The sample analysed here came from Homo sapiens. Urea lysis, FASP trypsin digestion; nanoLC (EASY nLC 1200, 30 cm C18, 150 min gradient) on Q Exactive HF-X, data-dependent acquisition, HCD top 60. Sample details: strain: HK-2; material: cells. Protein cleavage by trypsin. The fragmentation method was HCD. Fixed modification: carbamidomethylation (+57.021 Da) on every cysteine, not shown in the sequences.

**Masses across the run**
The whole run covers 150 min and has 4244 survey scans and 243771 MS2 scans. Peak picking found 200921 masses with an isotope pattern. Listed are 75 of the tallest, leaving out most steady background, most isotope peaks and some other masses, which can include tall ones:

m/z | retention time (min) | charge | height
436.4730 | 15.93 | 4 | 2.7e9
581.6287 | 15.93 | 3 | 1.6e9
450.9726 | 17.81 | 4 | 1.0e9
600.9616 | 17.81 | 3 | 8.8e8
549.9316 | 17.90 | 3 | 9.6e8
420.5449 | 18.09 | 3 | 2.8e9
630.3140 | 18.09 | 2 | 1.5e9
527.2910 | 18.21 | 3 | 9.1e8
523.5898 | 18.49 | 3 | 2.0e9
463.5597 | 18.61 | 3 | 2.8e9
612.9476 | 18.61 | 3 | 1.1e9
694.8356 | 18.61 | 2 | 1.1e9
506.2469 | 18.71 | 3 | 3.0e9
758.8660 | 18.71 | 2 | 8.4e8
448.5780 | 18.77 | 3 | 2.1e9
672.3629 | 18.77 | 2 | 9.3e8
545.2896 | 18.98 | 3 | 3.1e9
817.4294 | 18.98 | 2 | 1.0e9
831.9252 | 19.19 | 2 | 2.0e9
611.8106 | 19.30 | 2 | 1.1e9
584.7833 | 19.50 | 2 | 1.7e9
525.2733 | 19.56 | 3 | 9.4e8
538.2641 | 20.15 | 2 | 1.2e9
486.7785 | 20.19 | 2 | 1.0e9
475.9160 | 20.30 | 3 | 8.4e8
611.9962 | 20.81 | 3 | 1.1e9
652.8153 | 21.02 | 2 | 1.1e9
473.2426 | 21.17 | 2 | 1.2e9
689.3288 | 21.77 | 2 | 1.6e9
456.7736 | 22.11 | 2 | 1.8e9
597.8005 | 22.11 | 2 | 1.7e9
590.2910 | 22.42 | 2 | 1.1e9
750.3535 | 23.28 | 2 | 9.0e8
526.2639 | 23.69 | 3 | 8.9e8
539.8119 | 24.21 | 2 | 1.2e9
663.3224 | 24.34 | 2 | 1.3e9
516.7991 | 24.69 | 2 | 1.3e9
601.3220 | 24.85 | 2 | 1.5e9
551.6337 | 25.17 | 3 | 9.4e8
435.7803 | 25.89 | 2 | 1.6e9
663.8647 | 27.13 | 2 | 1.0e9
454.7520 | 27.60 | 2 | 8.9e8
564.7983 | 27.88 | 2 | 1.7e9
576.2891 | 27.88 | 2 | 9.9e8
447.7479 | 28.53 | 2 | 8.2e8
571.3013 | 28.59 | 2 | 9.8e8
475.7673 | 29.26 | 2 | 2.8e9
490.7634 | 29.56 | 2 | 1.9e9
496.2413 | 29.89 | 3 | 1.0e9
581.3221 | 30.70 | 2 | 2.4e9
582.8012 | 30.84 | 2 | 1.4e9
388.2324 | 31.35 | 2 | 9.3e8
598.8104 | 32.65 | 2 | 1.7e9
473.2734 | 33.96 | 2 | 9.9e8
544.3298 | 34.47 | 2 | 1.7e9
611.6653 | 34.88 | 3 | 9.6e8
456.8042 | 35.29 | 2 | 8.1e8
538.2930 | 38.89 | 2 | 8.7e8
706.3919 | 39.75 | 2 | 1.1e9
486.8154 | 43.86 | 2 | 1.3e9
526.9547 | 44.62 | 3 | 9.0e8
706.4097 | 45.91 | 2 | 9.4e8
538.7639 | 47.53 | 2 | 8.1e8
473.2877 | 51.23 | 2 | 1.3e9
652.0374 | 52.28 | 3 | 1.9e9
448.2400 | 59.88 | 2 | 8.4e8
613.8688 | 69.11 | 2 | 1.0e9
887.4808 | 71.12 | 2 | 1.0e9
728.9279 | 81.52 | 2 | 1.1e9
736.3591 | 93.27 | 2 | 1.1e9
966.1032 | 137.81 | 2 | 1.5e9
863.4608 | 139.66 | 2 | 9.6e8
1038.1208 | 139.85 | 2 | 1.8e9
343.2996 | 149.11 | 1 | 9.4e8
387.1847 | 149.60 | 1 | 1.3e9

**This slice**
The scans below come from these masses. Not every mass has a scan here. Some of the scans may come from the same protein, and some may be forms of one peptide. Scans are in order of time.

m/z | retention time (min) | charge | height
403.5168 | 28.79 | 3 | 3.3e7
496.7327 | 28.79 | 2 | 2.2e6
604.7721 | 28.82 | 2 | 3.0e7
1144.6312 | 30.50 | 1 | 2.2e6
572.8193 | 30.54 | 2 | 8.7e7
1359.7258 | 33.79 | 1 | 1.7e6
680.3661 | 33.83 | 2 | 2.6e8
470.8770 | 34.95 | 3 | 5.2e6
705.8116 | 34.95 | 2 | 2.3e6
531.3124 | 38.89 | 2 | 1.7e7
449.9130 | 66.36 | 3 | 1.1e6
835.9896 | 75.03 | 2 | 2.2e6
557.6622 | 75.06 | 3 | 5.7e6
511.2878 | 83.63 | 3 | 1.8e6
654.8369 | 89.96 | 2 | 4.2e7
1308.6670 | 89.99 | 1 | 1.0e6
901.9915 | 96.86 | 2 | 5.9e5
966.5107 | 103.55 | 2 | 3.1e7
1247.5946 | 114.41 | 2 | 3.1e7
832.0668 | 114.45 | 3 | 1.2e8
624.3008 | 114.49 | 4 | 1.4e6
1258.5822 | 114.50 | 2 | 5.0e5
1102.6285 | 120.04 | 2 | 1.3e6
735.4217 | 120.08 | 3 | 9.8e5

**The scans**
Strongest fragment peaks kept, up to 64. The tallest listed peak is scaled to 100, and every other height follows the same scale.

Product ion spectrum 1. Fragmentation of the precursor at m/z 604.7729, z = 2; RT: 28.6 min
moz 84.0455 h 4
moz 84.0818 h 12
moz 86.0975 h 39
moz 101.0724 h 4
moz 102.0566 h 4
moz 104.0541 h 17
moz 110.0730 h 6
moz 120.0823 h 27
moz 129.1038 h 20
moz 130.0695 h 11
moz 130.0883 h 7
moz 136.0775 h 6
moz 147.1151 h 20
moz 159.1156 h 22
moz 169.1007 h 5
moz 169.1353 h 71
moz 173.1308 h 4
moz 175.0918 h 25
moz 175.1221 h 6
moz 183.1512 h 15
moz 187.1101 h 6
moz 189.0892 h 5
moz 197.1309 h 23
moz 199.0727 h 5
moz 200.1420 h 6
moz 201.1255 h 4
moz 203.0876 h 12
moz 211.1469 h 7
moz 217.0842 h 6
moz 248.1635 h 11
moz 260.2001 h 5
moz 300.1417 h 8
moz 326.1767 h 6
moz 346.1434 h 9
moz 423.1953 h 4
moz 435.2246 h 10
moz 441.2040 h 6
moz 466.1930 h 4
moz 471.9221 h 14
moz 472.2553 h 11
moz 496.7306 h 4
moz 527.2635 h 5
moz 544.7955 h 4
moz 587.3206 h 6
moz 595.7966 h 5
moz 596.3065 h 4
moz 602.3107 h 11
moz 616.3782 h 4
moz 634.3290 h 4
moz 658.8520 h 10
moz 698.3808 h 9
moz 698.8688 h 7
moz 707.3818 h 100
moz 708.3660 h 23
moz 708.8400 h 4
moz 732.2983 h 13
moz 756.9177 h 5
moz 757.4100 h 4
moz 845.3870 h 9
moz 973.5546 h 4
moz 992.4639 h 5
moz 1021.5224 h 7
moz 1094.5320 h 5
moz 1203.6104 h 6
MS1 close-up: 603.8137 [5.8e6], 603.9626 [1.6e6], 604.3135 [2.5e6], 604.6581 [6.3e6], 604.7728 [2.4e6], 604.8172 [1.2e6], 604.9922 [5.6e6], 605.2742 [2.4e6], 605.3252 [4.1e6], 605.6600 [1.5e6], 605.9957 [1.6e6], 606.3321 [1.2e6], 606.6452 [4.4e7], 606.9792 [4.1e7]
Assignments:
y1 +R 175.1221
y3 +MC 466.1930
y5 +EH 732.2983
y6 +L 845.3870
y6^2 423.1953
y7^2 +F 496.7306
b2 +DT 217.0842
b2-H2O 199.0727
b3-H2O 346.1434
a2 189.0892
internal-FLEH 527.2635
imm(E-H2O) 84.0455
imm(L/I) 86.0975
imm(E) 102.0566
imm(M) 104.0541
imm(H) 110.0730
imm(F) 120.0823
Proposed sequence: DTFLEHMCR, probability 85% or something unlisted, probability 15%

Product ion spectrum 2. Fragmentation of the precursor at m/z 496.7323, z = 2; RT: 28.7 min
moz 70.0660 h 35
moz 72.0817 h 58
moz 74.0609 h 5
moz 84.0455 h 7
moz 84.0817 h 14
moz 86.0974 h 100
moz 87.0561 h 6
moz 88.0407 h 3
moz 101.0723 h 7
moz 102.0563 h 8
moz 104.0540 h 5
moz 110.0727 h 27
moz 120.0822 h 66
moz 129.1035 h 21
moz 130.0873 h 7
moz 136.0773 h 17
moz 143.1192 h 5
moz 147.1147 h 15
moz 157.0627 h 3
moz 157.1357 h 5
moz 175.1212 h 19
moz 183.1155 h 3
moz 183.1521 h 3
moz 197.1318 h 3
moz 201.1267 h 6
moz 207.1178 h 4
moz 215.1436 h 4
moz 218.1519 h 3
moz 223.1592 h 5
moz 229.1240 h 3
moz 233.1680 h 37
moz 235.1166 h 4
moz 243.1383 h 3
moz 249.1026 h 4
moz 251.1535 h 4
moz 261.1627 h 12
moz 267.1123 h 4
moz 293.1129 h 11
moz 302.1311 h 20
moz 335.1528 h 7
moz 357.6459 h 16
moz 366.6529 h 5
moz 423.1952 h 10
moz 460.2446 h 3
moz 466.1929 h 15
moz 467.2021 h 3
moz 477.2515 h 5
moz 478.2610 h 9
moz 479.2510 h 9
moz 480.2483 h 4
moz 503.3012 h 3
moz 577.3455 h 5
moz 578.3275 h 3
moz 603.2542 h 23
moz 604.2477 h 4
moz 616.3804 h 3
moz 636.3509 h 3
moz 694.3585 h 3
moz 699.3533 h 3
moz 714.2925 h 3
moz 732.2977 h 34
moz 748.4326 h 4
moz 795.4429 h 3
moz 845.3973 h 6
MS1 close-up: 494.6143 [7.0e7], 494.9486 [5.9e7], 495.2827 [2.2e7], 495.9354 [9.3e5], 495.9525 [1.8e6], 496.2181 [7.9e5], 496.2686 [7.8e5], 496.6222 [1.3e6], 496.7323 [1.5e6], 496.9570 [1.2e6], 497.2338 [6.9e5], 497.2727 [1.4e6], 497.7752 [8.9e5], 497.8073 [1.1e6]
Compared with scan 1, this peptide measures about 216.08 Da lighter. The two peak together, so the shorter may have broken off the longer in the ion source. Shared peaks include scan 1's y1, y3, y5 and y6^2.
Assignments:
y1 +R 175.1212
y2 +C 335.1528
y3 +M 466.1929
y4 +H 603.2542
y4^2 302.1311
y5 +E 732.2977
y5^2 366.6529
y6^2 +L 423.1952
b2 +FL 261.1627
y5-H2O 714.2925
y5-H2O^2 357.6459
a2 233.1680
internal-LE 243.1383
internal-EH-H2O 249.1026
internal-EH 267.1123
imm(E-H2O) 84.0455
imm(L/I) 86.0974
imm(E) 102.0563
imm(M) 104.0540
imm(H) 110.0727
imm(F) 120.0822
Proposed sequence: FLEHMCR, probability 99%

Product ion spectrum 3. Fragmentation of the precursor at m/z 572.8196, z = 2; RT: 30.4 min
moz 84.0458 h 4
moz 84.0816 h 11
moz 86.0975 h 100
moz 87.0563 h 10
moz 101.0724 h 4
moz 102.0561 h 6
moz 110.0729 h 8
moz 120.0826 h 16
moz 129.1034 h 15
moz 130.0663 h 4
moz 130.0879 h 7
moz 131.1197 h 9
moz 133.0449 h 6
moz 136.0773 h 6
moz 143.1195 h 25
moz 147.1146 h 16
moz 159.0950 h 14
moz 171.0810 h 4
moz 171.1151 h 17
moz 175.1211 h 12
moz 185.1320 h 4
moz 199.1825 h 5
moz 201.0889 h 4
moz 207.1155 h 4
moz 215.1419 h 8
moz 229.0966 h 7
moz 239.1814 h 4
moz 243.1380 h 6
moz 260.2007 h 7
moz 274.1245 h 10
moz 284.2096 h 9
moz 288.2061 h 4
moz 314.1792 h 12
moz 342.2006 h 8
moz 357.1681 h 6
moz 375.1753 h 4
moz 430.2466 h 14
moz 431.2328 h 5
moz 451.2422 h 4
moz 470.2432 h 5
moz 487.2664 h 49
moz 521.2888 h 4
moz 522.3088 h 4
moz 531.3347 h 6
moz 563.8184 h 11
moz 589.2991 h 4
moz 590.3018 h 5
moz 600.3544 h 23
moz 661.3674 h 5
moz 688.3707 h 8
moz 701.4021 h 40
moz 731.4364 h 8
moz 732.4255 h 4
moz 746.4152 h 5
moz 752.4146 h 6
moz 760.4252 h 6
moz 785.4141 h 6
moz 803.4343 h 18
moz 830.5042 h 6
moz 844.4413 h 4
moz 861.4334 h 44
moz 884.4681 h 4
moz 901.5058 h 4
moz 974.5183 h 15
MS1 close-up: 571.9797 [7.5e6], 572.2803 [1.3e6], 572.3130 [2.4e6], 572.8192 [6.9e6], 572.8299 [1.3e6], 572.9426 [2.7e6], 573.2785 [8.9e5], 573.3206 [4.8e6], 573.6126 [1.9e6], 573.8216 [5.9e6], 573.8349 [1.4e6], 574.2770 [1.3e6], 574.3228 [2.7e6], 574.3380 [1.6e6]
Assignments:
y1 +R 175.1211
y4 +PAS 430.2466
y5 +G 487.2664
y6 +I 600.3544
y7 +T 701.4021
y8 +C 861.4334
y9 +I 974.5183
b2 +GI 171.1151
y5-NH3 470.2432
y7-H2O^2 342.2006
a2 143.1195
parent-H2O^2 563.8184
internal-TI 215.1419
internal-IC 274.1245
internal-ICT 375.1753
imm(L/I) 86.0975
imm(C(cam)) 133.0449
Proposed sequence: GIICTIGPASR, probability 99%

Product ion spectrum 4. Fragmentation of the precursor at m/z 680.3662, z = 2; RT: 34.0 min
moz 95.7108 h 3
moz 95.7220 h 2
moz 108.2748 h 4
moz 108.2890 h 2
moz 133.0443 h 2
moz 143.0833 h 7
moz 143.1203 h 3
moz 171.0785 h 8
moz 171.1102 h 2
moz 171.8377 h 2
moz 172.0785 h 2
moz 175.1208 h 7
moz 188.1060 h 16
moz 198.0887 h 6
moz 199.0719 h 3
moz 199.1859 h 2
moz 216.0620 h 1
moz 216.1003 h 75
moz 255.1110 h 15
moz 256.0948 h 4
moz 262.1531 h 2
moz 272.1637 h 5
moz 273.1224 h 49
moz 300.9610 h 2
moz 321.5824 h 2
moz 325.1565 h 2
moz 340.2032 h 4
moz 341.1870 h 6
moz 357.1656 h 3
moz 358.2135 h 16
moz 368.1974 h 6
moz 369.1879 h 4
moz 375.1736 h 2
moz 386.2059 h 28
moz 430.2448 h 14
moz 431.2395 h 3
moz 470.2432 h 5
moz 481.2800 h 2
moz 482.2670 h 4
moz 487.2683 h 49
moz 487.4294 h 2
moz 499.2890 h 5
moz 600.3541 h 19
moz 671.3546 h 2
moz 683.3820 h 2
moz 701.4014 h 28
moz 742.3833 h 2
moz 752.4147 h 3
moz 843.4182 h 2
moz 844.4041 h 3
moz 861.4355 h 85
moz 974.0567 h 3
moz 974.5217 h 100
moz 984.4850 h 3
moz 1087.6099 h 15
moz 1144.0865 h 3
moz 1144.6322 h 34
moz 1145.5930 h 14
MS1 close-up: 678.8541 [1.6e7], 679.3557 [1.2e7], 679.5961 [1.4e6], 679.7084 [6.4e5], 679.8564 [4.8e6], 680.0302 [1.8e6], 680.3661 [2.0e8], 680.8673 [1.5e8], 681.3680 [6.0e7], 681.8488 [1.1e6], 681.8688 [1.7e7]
Relative to scan 3, this peptide measures about 215.09 Da heavier. Shared peaks include that scan's y1, y4, y5, y6, y7, y8 and y9. Moved by the same mass: that scan's b2 to 386.2059 (b4 here).
Assignments:
y1 +R 175.1208
y2 +S 262.1531
y4 +PA 430.2448
y5 +G 487.2683
y6 +I 600.3541
y7 +T 701.4014
y8 +C 861.4355
y9 +I 974.5217
y10 +I 1087.6099
y11 +G 1144.6322
b2 +NT 216.1003
b3 +G 273.1224
b4 +I 386.2059
b5 +I 499.2890
y5-NH3 470.2432
y8-H2O 843.4182
y8-NH3 844.4041
b2-H2O 198.0887
b2-NH3 199.0719
b3-H2O 255.1110
b3-NH3 256.0948
b4-H2O 368.1974
b5-H2O 481.2800
b5-NH3 482.2670
a2 188.1060
a4 358.2135
parent-H2O^2 671.3546
internal-TGI 272.1637
internal-ICT-H2O 357.1656
internal-ICT 375.1736
imm(C(cam)) 133.0443
Proposed sequence: NTGIICTIGPASR, probability 99%

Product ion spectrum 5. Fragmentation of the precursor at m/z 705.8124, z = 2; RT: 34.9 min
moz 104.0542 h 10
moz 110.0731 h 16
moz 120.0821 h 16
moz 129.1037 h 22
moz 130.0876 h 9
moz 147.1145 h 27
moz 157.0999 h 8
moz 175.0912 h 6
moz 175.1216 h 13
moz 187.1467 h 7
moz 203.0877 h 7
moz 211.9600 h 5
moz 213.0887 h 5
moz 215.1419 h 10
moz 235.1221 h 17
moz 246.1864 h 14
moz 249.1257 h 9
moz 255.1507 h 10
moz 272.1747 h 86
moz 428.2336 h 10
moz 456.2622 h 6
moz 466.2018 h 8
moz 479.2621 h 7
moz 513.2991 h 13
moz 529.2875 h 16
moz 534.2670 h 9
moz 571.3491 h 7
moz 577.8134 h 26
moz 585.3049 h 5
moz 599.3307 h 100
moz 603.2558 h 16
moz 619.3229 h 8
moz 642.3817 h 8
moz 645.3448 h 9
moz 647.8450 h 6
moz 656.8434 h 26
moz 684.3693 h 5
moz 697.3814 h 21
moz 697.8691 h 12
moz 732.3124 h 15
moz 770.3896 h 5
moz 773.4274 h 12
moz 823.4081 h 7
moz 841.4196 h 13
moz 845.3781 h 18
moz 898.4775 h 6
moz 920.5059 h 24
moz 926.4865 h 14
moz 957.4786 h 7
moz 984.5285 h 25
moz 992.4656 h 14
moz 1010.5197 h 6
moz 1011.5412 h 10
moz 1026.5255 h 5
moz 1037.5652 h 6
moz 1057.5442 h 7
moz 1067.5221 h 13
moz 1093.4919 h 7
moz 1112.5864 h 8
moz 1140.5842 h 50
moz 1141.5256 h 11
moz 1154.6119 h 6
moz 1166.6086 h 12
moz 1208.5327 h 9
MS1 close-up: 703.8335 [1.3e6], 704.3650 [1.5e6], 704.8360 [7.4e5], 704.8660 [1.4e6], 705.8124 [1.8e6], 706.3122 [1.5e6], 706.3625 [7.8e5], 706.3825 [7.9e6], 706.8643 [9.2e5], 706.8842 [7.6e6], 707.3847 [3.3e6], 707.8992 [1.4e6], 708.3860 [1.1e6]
Relative to scan 1, the neutral mass is about 202.08 Da heavier. Recurring here: scan 1's y1, y3, y5 and y6.
Assignments:
y1 +R 175.1216
y3 +MC 466.2018
y4 +H 603.2558
y5 +E 732.3124
y6 +L 845.3781
y7 +F 992.4656
y8 +T 1093.4919
y9 +D 1208.5327
b2 +MA 203.0877
a2 175.0912
imm(M) 104.0542
imm(H) 110.0731
imm(F) 120.0821
Proposed sequence: MADTFLEHMCR, probability 85% or something unlisted, probability 15%

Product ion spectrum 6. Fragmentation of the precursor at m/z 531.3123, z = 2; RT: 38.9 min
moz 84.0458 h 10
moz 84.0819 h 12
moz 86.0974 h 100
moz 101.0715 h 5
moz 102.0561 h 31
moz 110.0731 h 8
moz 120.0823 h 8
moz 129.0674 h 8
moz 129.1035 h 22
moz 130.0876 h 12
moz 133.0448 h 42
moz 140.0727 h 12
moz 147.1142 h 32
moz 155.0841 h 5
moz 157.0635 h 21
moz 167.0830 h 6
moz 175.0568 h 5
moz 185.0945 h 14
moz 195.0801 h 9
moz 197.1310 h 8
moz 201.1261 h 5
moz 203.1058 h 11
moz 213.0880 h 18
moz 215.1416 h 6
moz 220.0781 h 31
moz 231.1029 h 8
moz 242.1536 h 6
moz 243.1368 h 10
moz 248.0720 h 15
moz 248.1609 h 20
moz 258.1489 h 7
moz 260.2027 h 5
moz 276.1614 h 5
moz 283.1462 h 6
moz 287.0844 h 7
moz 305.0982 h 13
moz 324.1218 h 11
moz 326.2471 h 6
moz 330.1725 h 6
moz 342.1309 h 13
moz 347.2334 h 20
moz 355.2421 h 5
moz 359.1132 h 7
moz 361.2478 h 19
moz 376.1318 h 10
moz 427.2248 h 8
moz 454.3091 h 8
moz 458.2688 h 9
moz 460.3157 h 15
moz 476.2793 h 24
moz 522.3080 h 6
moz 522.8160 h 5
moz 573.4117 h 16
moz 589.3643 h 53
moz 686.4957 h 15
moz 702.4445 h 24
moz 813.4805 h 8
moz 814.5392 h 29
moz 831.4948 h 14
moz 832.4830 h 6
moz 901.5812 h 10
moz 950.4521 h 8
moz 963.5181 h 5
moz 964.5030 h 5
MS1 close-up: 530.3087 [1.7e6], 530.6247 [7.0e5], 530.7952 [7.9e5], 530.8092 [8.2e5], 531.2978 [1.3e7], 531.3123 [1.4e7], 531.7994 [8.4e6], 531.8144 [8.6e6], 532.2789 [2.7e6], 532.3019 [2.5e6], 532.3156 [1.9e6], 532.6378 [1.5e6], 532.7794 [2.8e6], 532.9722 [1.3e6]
Assignments:
y1 +K 147.1142
y2 +T 248.1609
y3 +L 361.2478
y4 +V 460.3157
y8 814.5392
y9 +S 901.5812
b2 +CS 248.0720
b3 +G 305.0982
b4 +A 376.1318
y1-H2O 129.1035
y1-NH3 130.0876
b3-H2O 287.0844
a1 133.0448
a2 220.0781
parent-H2O^2 522.3080
internal-GAI 242.1536
internal-IIV 326.2471
imm(K-NH3) 84.0819
imm(L/I) 86.0974
Proposed sequence: CSGAIIVLTK, probability 99%

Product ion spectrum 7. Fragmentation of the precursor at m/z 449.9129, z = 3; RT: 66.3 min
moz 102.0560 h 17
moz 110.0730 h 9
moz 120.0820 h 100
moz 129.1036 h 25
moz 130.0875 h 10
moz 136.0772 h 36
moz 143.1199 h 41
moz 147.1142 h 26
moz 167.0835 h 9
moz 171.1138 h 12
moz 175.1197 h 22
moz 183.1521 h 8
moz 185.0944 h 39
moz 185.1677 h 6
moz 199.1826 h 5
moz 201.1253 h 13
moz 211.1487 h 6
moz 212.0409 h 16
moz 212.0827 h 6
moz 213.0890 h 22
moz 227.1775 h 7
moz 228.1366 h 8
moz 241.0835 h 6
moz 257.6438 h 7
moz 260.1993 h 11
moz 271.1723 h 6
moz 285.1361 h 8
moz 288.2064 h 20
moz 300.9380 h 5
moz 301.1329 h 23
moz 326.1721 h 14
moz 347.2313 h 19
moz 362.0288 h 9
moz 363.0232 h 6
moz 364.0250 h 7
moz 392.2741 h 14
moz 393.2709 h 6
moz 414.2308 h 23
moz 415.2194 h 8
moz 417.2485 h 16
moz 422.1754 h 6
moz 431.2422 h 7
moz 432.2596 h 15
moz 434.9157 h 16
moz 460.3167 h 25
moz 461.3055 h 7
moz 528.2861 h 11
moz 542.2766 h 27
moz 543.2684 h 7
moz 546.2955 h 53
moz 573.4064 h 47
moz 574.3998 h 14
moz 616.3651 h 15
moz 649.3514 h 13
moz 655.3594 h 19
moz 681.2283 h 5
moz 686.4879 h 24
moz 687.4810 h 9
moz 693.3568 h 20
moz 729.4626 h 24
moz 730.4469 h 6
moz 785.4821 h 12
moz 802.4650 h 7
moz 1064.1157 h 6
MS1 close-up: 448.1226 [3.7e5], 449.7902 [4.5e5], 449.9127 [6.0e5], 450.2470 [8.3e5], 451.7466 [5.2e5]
Assignments:
y1 +R 175.1197
y2 +L 288.2064
y3 +E 417.2485
y4 +E 546.2955
y5 +F 693.3568
b2 +YH 301.1329
b4 +LQ 542.2766
b5 +L 655.3594
y2-NH3 271.1723
y4-H2O 528.2861
imm(E) 102.0560
imm(H) 110.0730
imm(F) 120.0820
imm(Y) 136.0772
Proposed sequence: YHLQLFEELR, probability 99%

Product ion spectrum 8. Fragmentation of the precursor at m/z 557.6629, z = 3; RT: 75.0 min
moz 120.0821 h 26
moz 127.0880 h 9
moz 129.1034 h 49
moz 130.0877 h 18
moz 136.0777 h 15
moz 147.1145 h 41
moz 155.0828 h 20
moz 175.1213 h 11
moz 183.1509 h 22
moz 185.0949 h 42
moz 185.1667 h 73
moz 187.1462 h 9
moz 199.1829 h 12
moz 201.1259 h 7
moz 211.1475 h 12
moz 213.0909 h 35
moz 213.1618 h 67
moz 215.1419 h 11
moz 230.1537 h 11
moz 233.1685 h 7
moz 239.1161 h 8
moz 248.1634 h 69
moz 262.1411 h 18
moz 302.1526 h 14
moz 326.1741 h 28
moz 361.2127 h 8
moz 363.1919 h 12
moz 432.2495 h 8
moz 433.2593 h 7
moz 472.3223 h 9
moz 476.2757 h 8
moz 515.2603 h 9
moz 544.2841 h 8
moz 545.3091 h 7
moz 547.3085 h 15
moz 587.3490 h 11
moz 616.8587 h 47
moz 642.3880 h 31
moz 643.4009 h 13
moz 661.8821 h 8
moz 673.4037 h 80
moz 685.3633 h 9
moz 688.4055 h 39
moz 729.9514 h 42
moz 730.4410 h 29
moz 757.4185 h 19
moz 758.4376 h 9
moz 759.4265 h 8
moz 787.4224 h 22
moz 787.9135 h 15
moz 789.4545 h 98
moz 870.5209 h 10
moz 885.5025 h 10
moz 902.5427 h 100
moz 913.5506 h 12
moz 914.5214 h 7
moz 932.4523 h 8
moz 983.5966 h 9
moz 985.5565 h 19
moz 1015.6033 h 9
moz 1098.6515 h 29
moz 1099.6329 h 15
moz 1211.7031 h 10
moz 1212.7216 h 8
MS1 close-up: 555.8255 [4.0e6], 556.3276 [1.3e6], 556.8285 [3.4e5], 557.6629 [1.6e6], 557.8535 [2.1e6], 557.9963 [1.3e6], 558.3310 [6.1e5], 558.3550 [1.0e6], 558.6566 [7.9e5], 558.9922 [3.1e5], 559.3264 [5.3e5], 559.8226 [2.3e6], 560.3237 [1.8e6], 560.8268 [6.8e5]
Assignments:
y1 +K 147.1145
y2 +T 248.1634
y3 +D 363.1919
y4 +L 476.2757
y5 +A 547.3085
y9 913.5506
y11^2 +YR 616.8587
y12^2 +L 673.4037
y13^2 +I 729.9514
b2 +DP 213.0909
b3 +I 326.1741
b6 +LYR 758.4376
y1-H2O 129.1034
y1-NH3 130.0877
y2-H2O 230.1537
a2 185.0949
internal-LYR 433.2593
internal-PILYR 643.4009
imm(Y) 136.0777
Proposed sequence: DPILYRPVAVALDTK, probability 99%

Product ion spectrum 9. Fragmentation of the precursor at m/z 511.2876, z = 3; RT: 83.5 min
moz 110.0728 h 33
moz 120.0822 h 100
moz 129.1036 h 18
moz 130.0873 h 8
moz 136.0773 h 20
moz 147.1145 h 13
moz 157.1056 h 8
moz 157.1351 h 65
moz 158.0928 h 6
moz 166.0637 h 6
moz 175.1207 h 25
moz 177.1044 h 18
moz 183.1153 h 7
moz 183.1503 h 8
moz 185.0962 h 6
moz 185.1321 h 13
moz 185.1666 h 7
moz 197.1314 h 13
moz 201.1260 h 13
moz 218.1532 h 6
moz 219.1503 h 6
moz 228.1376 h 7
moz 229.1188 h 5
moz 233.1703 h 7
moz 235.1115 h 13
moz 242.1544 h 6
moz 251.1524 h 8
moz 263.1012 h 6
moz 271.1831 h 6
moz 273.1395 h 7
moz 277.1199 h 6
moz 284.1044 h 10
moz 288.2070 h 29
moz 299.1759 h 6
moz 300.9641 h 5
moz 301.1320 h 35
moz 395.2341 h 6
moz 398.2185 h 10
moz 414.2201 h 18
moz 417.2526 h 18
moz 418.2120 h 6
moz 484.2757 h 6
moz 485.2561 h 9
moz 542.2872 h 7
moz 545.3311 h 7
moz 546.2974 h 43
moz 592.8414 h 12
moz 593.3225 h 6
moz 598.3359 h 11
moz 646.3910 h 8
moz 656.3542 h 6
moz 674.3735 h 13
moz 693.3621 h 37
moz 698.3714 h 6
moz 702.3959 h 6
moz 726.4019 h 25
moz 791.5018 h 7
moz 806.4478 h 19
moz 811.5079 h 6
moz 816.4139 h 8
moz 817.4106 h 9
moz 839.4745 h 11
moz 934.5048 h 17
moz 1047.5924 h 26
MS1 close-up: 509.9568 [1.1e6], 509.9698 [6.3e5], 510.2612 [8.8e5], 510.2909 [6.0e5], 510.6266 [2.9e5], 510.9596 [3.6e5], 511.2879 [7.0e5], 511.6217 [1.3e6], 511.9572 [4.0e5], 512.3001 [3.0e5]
Against scan 7, the neutral mass is about 184.12 Da heavier. Recurring here: that scan's y1, y2, y3, y4 and y5. Moved by the same mass: scan 7's b2 to 485.2561 (b4 here), b4 to 726.4019 (b6 here), b5 to 839.4745 (b7 here).
Assignments:
y1 +R 175.1207
y2 +L 288.2070
y3 +E 417.2526
y4 +E 546.2974
y5 +F 693.3621
y6 +L 806.4478
y7 +Q 934.5048
y8 +L 1047.5924
y9^2 +H 592.8414
y10^2 +Y 674.3735
b2 +AI 185.1321
b4 +YH 485.2561
b5 +L 598.3359
b6 +Q 726.4019
b7 +L 839.4745
y1-NH3 158.0928
y2-NH3 271.1831
a2 157.1351
internal-LQ 242.1544
internal-HL 251.1524
internal-YH-CO 273.1395
internal-FE 277.1199
internal-YH 301.1320
internal-IYH 414.2201
imm(H) 110.0728
imm(F) 120.0822
imm(Y) 136.0773
Proposed sequence: AIYHLQLFEELR, probability 99%

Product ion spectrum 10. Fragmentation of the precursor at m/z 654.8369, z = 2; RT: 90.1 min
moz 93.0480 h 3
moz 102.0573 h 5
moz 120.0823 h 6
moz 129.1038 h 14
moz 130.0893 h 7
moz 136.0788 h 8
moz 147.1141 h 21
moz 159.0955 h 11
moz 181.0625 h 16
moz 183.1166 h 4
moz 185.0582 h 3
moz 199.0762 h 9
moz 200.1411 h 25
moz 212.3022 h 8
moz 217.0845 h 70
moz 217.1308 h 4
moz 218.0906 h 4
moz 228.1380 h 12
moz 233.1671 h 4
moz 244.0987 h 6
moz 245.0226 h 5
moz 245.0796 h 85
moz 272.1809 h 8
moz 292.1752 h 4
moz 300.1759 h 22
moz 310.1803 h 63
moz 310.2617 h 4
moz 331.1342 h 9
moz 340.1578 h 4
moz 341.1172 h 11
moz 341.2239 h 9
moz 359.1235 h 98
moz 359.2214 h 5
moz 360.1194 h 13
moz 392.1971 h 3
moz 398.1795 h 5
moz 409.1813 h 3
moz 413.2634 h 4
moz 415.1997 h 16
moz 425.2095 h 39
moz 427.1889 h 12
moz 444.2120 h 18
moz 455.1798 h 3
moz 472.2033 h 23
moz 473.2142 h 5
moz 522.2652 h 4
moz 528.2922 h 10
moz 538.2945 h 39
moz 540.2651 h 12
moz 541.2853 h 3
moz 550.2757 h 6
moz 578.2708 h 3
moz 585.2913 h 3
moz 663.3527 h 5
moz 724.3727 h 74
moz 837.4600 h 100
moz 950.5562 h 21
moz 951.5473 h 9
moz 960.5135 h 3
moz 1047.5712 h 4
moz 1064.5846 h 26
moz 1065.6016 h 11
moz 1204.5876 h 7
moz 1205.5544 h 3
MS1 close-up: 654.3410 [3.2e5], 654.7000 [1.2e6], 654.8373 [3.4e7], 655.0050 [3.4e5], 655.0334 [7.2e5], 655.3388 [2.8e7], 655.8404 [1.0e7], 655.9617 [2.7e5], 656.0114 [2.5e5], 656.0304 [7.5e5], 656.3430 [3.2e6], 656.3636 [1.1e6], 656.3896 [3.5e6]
Assignments:
y1 +K 147.1141
y2 +Y 310.1803
y3 +D 425.2095
y4 +L 538.2945
y5 +W 724.3727
y6 +L 837.4600
y7 +I 950.5562
y8 +N 1064.5846
b2 +DE 245.0796
b3 +N 359.1235
b4 +I 472.2033
b5 +L 585.2913
y1-H2O 129.1038
y1-NH3 130.0893
y8-NH3 1047.5712
b3-H2O 341.1172
b4-NH3 455.1798
a2 217.0845
a3 331.1342
a4 444.2120
internal-NI-CO 200.1411
internal-NI 228.1380
internal-LW-CO 272.1809
internal-LW 300.1759
internal-NIL 341.2239
internal-WLD 415.1997
internal-WLDY 578.2708
imm(E) 102.0573
imm(Y) 136.0788
imm(W) 159.0955
a2+i 218.0906
Proposed sequence: DENILWLDYK, probability 99%

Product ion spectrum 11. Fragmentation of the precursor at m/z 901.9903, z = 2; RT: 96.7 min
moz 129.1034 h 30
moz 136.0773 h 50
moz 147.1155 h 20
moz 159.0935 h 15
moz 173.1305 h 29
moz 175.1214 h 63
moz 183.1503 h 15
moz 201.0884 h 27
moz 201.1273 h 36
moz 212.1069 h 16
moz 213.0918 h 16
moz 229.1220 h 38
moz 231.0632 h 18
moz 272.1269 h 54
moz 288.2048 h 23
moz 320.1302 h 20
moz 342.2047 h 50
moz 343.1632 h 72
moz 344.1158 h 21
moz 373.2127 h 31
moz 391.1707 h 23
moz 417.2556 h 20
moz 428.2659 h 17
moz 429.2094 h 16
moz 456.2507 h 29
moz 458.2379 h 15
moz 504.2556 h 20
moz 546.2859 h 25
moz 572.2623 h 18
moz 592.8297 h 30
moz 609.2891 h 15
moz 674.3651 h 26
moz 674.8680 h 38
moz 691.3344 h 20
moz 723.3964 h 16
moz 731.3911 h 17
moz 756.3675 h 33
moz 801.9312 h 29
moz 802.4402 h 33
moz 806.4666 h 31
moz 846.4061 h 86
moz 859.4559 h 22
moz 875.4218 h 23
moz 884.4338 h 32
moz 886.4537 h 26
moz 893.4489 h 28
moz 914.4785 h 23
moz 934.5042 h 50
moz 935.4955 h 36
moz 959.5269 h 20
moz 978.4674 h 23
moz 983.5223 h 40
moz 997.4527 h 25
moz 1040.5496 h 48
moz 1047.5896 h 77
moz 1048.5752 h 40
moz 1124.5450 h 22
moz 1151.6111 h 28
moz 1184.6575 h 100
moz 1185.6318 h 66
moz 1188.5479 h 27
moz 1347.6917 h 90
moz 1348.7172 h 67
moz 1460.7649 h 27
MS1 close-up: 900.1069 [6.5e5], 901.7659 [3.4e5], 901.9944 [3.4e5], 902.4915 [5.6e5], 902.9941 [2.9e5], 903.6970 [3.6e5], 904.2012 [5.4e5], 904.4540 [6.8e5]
Relative to scan 9, this peptide measures about 271.13 Da heavier. The peaks in common include that scan's y1, y2, y3, y4, y7, y8, y9^2 and y10^2. Moved by the same mass: scan 9's b2 to 456.2507 (b5 here), b4 to 756.3675 (b7 here).
Assignments:
y1 +R 175.1214
y2 +L 288.2048
y3 +E 417.2556
y4 +E 546.2859
y7 +QLF 934.5042
y8 +L 1047.5896
y9 +H 1184.6575
y9^2 592.8297
y10 +Y 1347.6917
y10^2 674.3651
y11 +I 1460.7649
y13^2 +AA 801.9312
b2 +AE 201.0884
b3 +A 272.1269
b4 +A 343.1632
b5 +I 456.2507
b7 +YH 756.3675
parent-NH3^2 893.4489
imm(Y) 136.0773
y10^2+i 674.8680
y13^2+i 802.4402
Proposed sequence: AEAAIYHLQLFEELR, probability 99%

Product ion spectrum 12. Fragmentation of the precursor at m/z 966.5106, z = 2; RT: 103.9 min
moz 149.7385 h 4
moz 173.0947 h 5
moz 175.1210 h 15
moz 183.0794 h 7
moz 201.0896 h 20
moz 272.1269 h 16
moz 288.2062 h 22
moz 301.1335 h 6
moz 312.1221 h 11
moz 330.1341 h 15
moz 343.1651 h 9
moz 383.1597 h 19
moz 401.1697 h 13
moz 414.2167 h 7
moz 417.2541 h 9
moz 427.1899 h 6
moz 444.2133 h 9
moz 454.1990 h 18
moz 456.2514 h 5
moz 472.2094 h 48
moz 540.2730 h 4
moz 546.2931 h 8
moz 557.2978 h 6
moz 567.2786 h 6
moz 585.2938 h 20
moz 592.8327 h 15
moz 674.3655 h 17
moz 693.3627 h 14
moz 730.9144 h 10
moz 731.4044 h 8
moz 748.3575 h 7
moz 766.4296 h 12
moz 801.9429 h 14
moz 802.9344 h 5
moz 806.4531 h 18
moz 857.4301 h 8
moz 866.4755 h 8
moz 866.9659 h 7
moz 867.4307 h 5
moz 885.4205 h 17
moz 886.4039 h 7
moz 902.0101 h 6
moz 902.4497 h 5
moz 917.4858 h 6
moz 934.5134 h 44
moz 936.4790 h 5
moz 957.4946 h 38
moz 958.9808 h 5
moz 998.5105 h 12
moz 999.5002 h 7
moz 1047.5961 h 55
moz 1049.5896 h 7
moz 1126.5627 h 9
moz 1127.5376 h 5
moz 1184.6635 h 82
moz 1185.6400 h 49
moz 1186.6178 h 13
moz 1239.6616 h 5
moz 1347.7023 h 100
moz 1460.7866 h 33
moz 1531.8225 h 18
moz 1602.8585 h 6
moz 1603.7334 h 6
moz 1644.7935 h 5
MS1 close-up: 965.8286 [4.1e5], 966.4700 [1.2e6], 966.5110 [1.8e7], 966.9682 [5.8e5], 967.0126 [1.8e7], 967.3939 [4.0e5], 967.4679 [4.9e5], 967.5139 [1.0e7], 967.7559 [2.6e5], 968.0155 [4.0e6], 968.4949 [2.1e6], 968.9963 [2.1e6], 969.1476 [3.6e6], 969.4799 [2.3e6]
Compared with scan 11, the neutral mass is about 129.04 Da heavier. The peaks in common include that scan's y7, y8, y9, y9^2, y10, y10^2, y11 and y13^2. Shifted by that mass: scan 11's b2 to 330.1341 (b3 here), b3 to 401.1697 (b4 here), b4 to 472.2094 (b5 here), b5 to 585.2938 (b6 here), b7 to 885.4205 (b8 here).
Assignments:
y1 +R 175.1210
y2 +L 288.2062
y3 +E 417.2541
y4 +E 546.2931
y5 +F 693.3627
y6 +L 806.4531
y7 +Q 934.5134
y8 +L 1047.5961
y9 +H 1184.6635
y9^2 592.8327
y10 +Y 1347.7023
y10^2 674.3655
y11 +I 1460.7866
y11^2 730.9144
y12 +A 1531.8225
y12^2 766.4296
y13 +A 1602.8585
y13^2 801.9429
y14^2 +E 866.4755
b2 +EA 201.0896
b3 +E 330.1341
b4 +A 401.1697
b5 +A 472.2094
b6 +I 585.2938
b7 +Y 748.3575
b8 +H 885.4205
b9 +L 998.5105
b10 +Q 1126.5627
b11 +L 1239.6616
b14 +FEE 1644.7935
y7-NH3 917.4858
b2-H2O 183.0794
b3-H2O 312.1221
b4-H2O 383.1597
b5-H2O 454.1990
b6-H2O 567.2786
a2 173.0947
a5 444.2133
a6 557.2978
a8 857.4301
parent-H2O^2 957.4946
internal-AEA 272.1269
internal-YH 301.1335
internal-AEAA 343.1651
internal-IYH 414.2167
Proposed sequence: EAEAAIYHLQLFEELR, probability 99%

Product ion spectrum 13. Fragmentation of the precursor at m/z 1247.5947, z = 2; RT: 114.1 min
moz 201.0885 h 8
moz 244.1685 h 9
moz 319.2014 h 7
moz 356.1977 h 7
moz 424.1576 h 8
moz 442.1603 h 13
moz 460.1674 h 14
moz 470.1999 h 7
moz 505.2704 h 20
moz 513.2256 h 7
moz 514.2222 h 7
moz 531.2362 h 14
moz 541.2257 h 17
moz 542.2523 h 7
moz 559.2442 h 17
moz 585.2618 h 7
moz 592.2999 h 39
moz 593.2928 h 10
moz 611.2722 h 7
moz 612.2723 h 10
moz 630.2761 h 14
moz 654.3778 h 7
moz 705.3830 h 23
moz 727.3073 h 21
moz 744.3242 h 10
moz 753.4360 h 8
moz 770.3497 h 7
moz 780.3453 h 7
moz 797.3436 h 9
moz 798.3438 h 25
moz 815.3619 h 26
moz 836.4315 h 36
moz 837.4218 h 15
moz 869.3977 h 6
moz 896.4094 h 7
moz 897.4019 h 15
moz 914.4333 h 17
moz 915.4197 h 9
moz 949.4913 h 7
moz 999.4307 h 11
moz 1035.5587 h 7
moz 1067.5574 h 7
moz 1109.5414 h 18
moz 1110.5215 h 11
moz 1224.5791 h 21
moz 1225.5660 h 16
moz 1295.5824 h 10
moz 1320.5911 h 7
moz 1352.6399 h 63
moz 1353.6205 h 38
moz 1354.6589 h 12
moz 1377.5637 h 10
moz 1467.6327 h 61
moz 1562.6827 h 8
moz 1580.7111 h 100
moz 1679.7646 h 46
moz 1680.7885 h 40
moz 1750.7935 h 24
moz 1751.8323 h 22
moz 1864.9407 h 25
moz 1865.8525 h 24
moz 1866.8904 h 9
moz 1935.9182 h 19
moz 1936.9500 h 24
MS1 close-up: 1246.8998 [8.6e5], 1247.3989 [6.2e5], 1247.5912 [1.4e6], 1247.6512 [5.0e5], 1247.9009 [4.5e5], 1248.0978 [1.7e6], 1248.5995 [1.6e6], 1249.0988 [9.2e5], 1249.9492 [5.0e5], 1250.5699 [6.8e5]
Assignments:
y3 +TAK 319.2014
y5 +GE 505.2704
y6 +S 592.2999
y7 +L 705.3830
y8 +M 836.4315
y9 +I 949.4913
y10 +C 1109.5414
y11 +D 1224.5791
y12 +A 1295.5824
y13 +G 1352.6399
y14 +D 1467.6327
y15 +L 1580.7111
y16 +V 1679.7646
y19 +ANA 1935.9182
b2 +AE 201.0885
b5 +GSD 460.1674
b6 +V 559.2442
b7 +A 630.2761
b8 +N 744.3242
b9 +A 815.3619
b10 +V 914.4333
y22-NH3^2 1110.5215
b5-H2O 442.1603
b6-H2O 541.2257
b7-H2O 612.2723
b8-NH3 727.3073
b9-H2O 797.3436
b9-NH3 798.3438
b10-H2O 896.4094
b10-NH3 897.4019
internal-VANA 356.1977
Proposed sequence: AEGSDVANAVLDGADCIMLSGETAK, probability 99%

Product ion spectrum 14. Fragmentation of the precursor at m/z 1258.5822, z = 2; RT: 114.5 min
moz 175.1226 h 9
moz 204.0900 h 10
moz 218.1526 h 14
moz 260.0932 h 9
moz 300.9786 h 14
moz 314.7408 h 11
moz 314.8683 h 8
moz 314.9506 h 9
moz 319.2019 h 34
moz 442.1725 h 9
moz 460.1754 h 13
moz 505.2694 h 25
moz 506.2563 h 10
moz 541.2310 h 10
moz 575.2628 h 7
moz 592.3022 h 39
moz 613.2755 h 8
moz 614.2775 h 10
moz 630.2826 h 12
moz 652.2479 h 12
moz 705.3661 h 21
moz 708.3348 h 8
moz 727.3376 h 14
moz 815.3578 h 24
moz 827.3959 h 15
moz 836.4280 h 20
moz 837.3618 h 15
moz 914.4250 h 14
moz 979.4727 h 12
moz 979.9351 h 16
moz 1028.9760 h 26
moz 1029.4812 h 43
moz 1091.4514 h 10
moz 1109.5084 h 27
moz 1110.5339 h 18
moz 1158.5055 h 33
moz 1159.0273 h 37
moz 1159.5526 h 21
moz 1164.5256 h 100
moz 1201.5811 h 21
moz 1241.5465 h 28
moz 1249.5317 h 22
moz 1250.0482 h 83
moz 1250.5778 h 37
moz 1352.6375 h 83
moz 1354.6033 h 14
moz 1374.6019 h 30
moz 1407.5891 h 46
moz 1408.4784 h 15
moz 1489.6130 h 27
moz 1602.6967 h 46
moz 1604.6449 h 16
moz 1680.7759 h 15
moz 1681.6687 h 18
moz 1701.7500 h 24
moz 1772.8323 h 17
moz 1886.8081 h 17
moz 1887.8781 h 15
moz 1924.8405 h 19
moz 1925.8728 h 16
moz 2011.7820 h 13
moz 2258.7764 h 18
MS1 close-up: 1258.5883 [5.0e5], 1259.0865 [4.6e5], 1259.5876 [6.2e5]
Relative to scan 13, the neutral mass is about 21.97 Da heavier. The peaks in common include that scan's b9, b10, y3, y5, y6, y7, y8 and y13. Moved by the same mass: that scan's y14 to 1489.6130, y15 to 1602.6967, y16 to 1701.7500.
Assignments:
y2 +AK 218.1526
y3 +T 319.2019
y5 +GE 505.2694
y6 +S 592.3022
y7 +L 705.3661
y8 +M 836.4280
y13 1352.6375
y14 +D(na) 1489.6130
y15 +L 1602.6967
y16 +V 1701.7500
y17 +A 1772.8323
y19^2 +AN 979.4727
y20^2 +V 1028.9760
y23^2 +GSD 1158.5055
b5 460.1754
b7 +VA 630.2826
b9 +NA 815.3578
b10 +V 914.4250
b12 +LD(na) 1164.5256
b15 +GAD 1407.5891
b19 1924.8405
y6-NH3 575.2628
b6-H2O 541.2310
parent-NH3^2 1250.0482
y20^2+i 1029.4812
Proposed sequence: AEGSDVANAVLDGADCIMLSGETAK with a sodium ion in place of a proton (+21.982 Da); the site is not settled, probability 90%

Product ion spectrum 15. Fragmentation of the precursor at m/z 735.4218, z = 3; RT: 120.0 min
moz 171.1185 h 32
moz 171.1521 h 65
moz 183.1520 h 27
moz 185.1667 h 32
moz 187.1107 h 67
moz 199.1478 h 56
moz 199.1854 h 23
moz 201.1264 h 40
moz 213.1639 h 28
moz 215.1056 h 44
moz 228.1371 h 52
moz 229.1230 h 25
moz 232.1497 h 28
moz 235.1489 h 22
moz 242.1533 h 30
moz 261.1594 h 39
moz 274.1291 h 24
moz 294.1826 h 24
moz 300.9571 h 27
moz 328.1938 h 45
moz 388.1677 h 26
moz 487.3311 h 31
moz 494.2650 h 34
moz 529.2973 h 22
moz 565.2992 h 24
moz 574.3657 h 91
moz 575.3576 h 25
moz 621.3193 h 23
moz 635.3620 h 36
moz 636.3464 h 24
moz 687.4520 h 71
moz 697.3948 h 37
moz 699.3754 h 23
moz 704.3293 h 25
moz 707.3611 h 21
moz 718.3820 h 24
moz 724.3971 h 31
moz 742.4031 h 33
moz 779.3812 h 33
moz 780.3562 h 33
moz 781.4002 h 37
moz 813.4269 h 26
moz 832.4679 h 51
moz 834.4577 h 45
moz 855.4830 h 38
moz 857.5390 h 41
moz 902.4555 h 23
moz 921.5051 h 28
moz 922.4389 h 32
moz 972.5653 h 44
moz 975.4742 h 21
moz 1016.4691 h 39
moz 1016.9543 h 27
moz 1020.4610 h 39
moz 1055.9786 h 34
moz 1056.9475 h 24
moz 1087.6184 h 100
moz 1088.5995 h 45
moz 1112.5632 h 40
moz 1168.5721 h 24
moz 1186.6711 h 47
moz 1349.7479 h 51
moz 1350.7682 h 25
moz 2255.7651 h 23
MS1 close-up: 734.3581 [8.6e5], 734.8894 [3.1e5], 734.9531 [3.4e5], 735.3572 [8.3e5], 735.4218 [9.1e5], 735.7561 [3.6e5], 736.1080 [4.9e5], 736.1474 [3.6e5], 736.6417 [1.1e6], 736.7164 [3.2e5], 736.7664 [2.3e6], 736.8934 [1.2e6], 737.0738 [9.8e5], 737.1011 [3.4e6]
Assignments:
y4 487.3311
y5 +S 574.3657
y6 +I 687.4520
y8 +GL 857.5390
y9 +D 972.5653
y10 +D 1087.6184
y11 +V 1186.6711
y12 +Y 1349.7479
b2 +VV 199.1478
b3 +E 328.1938
b7 742.4031
b8 +I 855.4830
b7-H2O 724.3971
a2 171.1521
Proposed sequence: VVEVGSK(carb)IYVDDGLISLQVK, probability 90%

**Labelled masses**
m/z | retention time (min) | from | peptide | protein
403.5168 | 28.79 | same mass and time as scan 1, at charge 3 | DTFLEHMCR | PKM
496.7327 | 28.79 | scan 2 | FLEHMCR | PKM
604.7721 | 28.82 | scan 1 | DTFLEHMCR | PKM
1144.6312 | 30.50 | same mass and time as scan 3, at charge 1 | GIICTIGPASR | PKM
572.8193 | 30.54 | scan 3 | GIICTIGPASR | PKM
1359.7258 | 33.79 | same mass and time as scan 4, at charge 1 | NTGIICTIGPASR | PKM
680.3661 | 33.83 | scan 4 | NTGIICTIGPASR | PKM
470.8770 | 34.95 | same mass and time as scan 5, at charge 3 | MADTFLEHMCR | PKM
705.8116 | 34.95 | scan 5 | MADTFLEHMCR | PKM
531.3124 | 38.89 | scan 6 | CSGAIIVLTK | PKM
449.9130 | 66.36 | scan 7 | YHLQLFEELR | PKM
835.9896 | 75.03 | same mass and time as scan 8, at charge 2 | DPILYRPVAVALDTK | PKM
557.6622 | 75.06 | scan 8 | DPILYRPVAVALDTK | PKM
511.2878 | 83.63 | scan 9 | AIYHLQLFEELR | PKM
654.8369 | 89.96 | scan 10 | DENILWLDYK | PKM
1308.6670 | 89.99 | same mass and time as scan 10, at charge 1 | DENILWLDYK | PKM
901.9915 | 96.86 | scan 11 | AEAAIYHLQLFEELR | PKM
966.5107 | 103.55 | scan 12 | EAEAAIYHLQLFEELR | PKM
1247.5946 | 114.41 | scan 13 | AEGSDVANAVLDGADCIMLSGETAK | PKM
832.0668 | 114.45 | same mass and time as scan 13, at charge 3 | AEGSDVANAVLDGADCIMLSGETAK | PKM
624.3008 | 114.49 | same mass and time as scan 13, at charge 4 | AEGSDVANAVLDGADCIMLSGETAK | PKM
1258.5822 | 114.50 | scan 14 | AEGSDVANAVLDGADCIMLSGETAK and a sodium ion in place of a proton (+21.982 Da), position not fixed by the fragments | PKM
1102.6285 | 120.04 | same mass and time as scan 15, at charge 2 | VVEVGSK(carb)IYVDDGLISLQVK | PKM
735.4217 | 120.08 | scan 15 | VVEVGSK(carb)IYVDDGLISLQVK | PKM

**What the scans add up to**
- Scans 1, 2, 3, 4, 5, 6, 7, 8, 9, 10, 11, 12, 13, 14 and 15: 14 peptides of Pyruvate kinase PKM (PKM, P14618). These scans cover residues 22-32, 44-56, 101-115, 153-162, 167-186, 343-367, 384-399 and 424-433 of its 531 residues.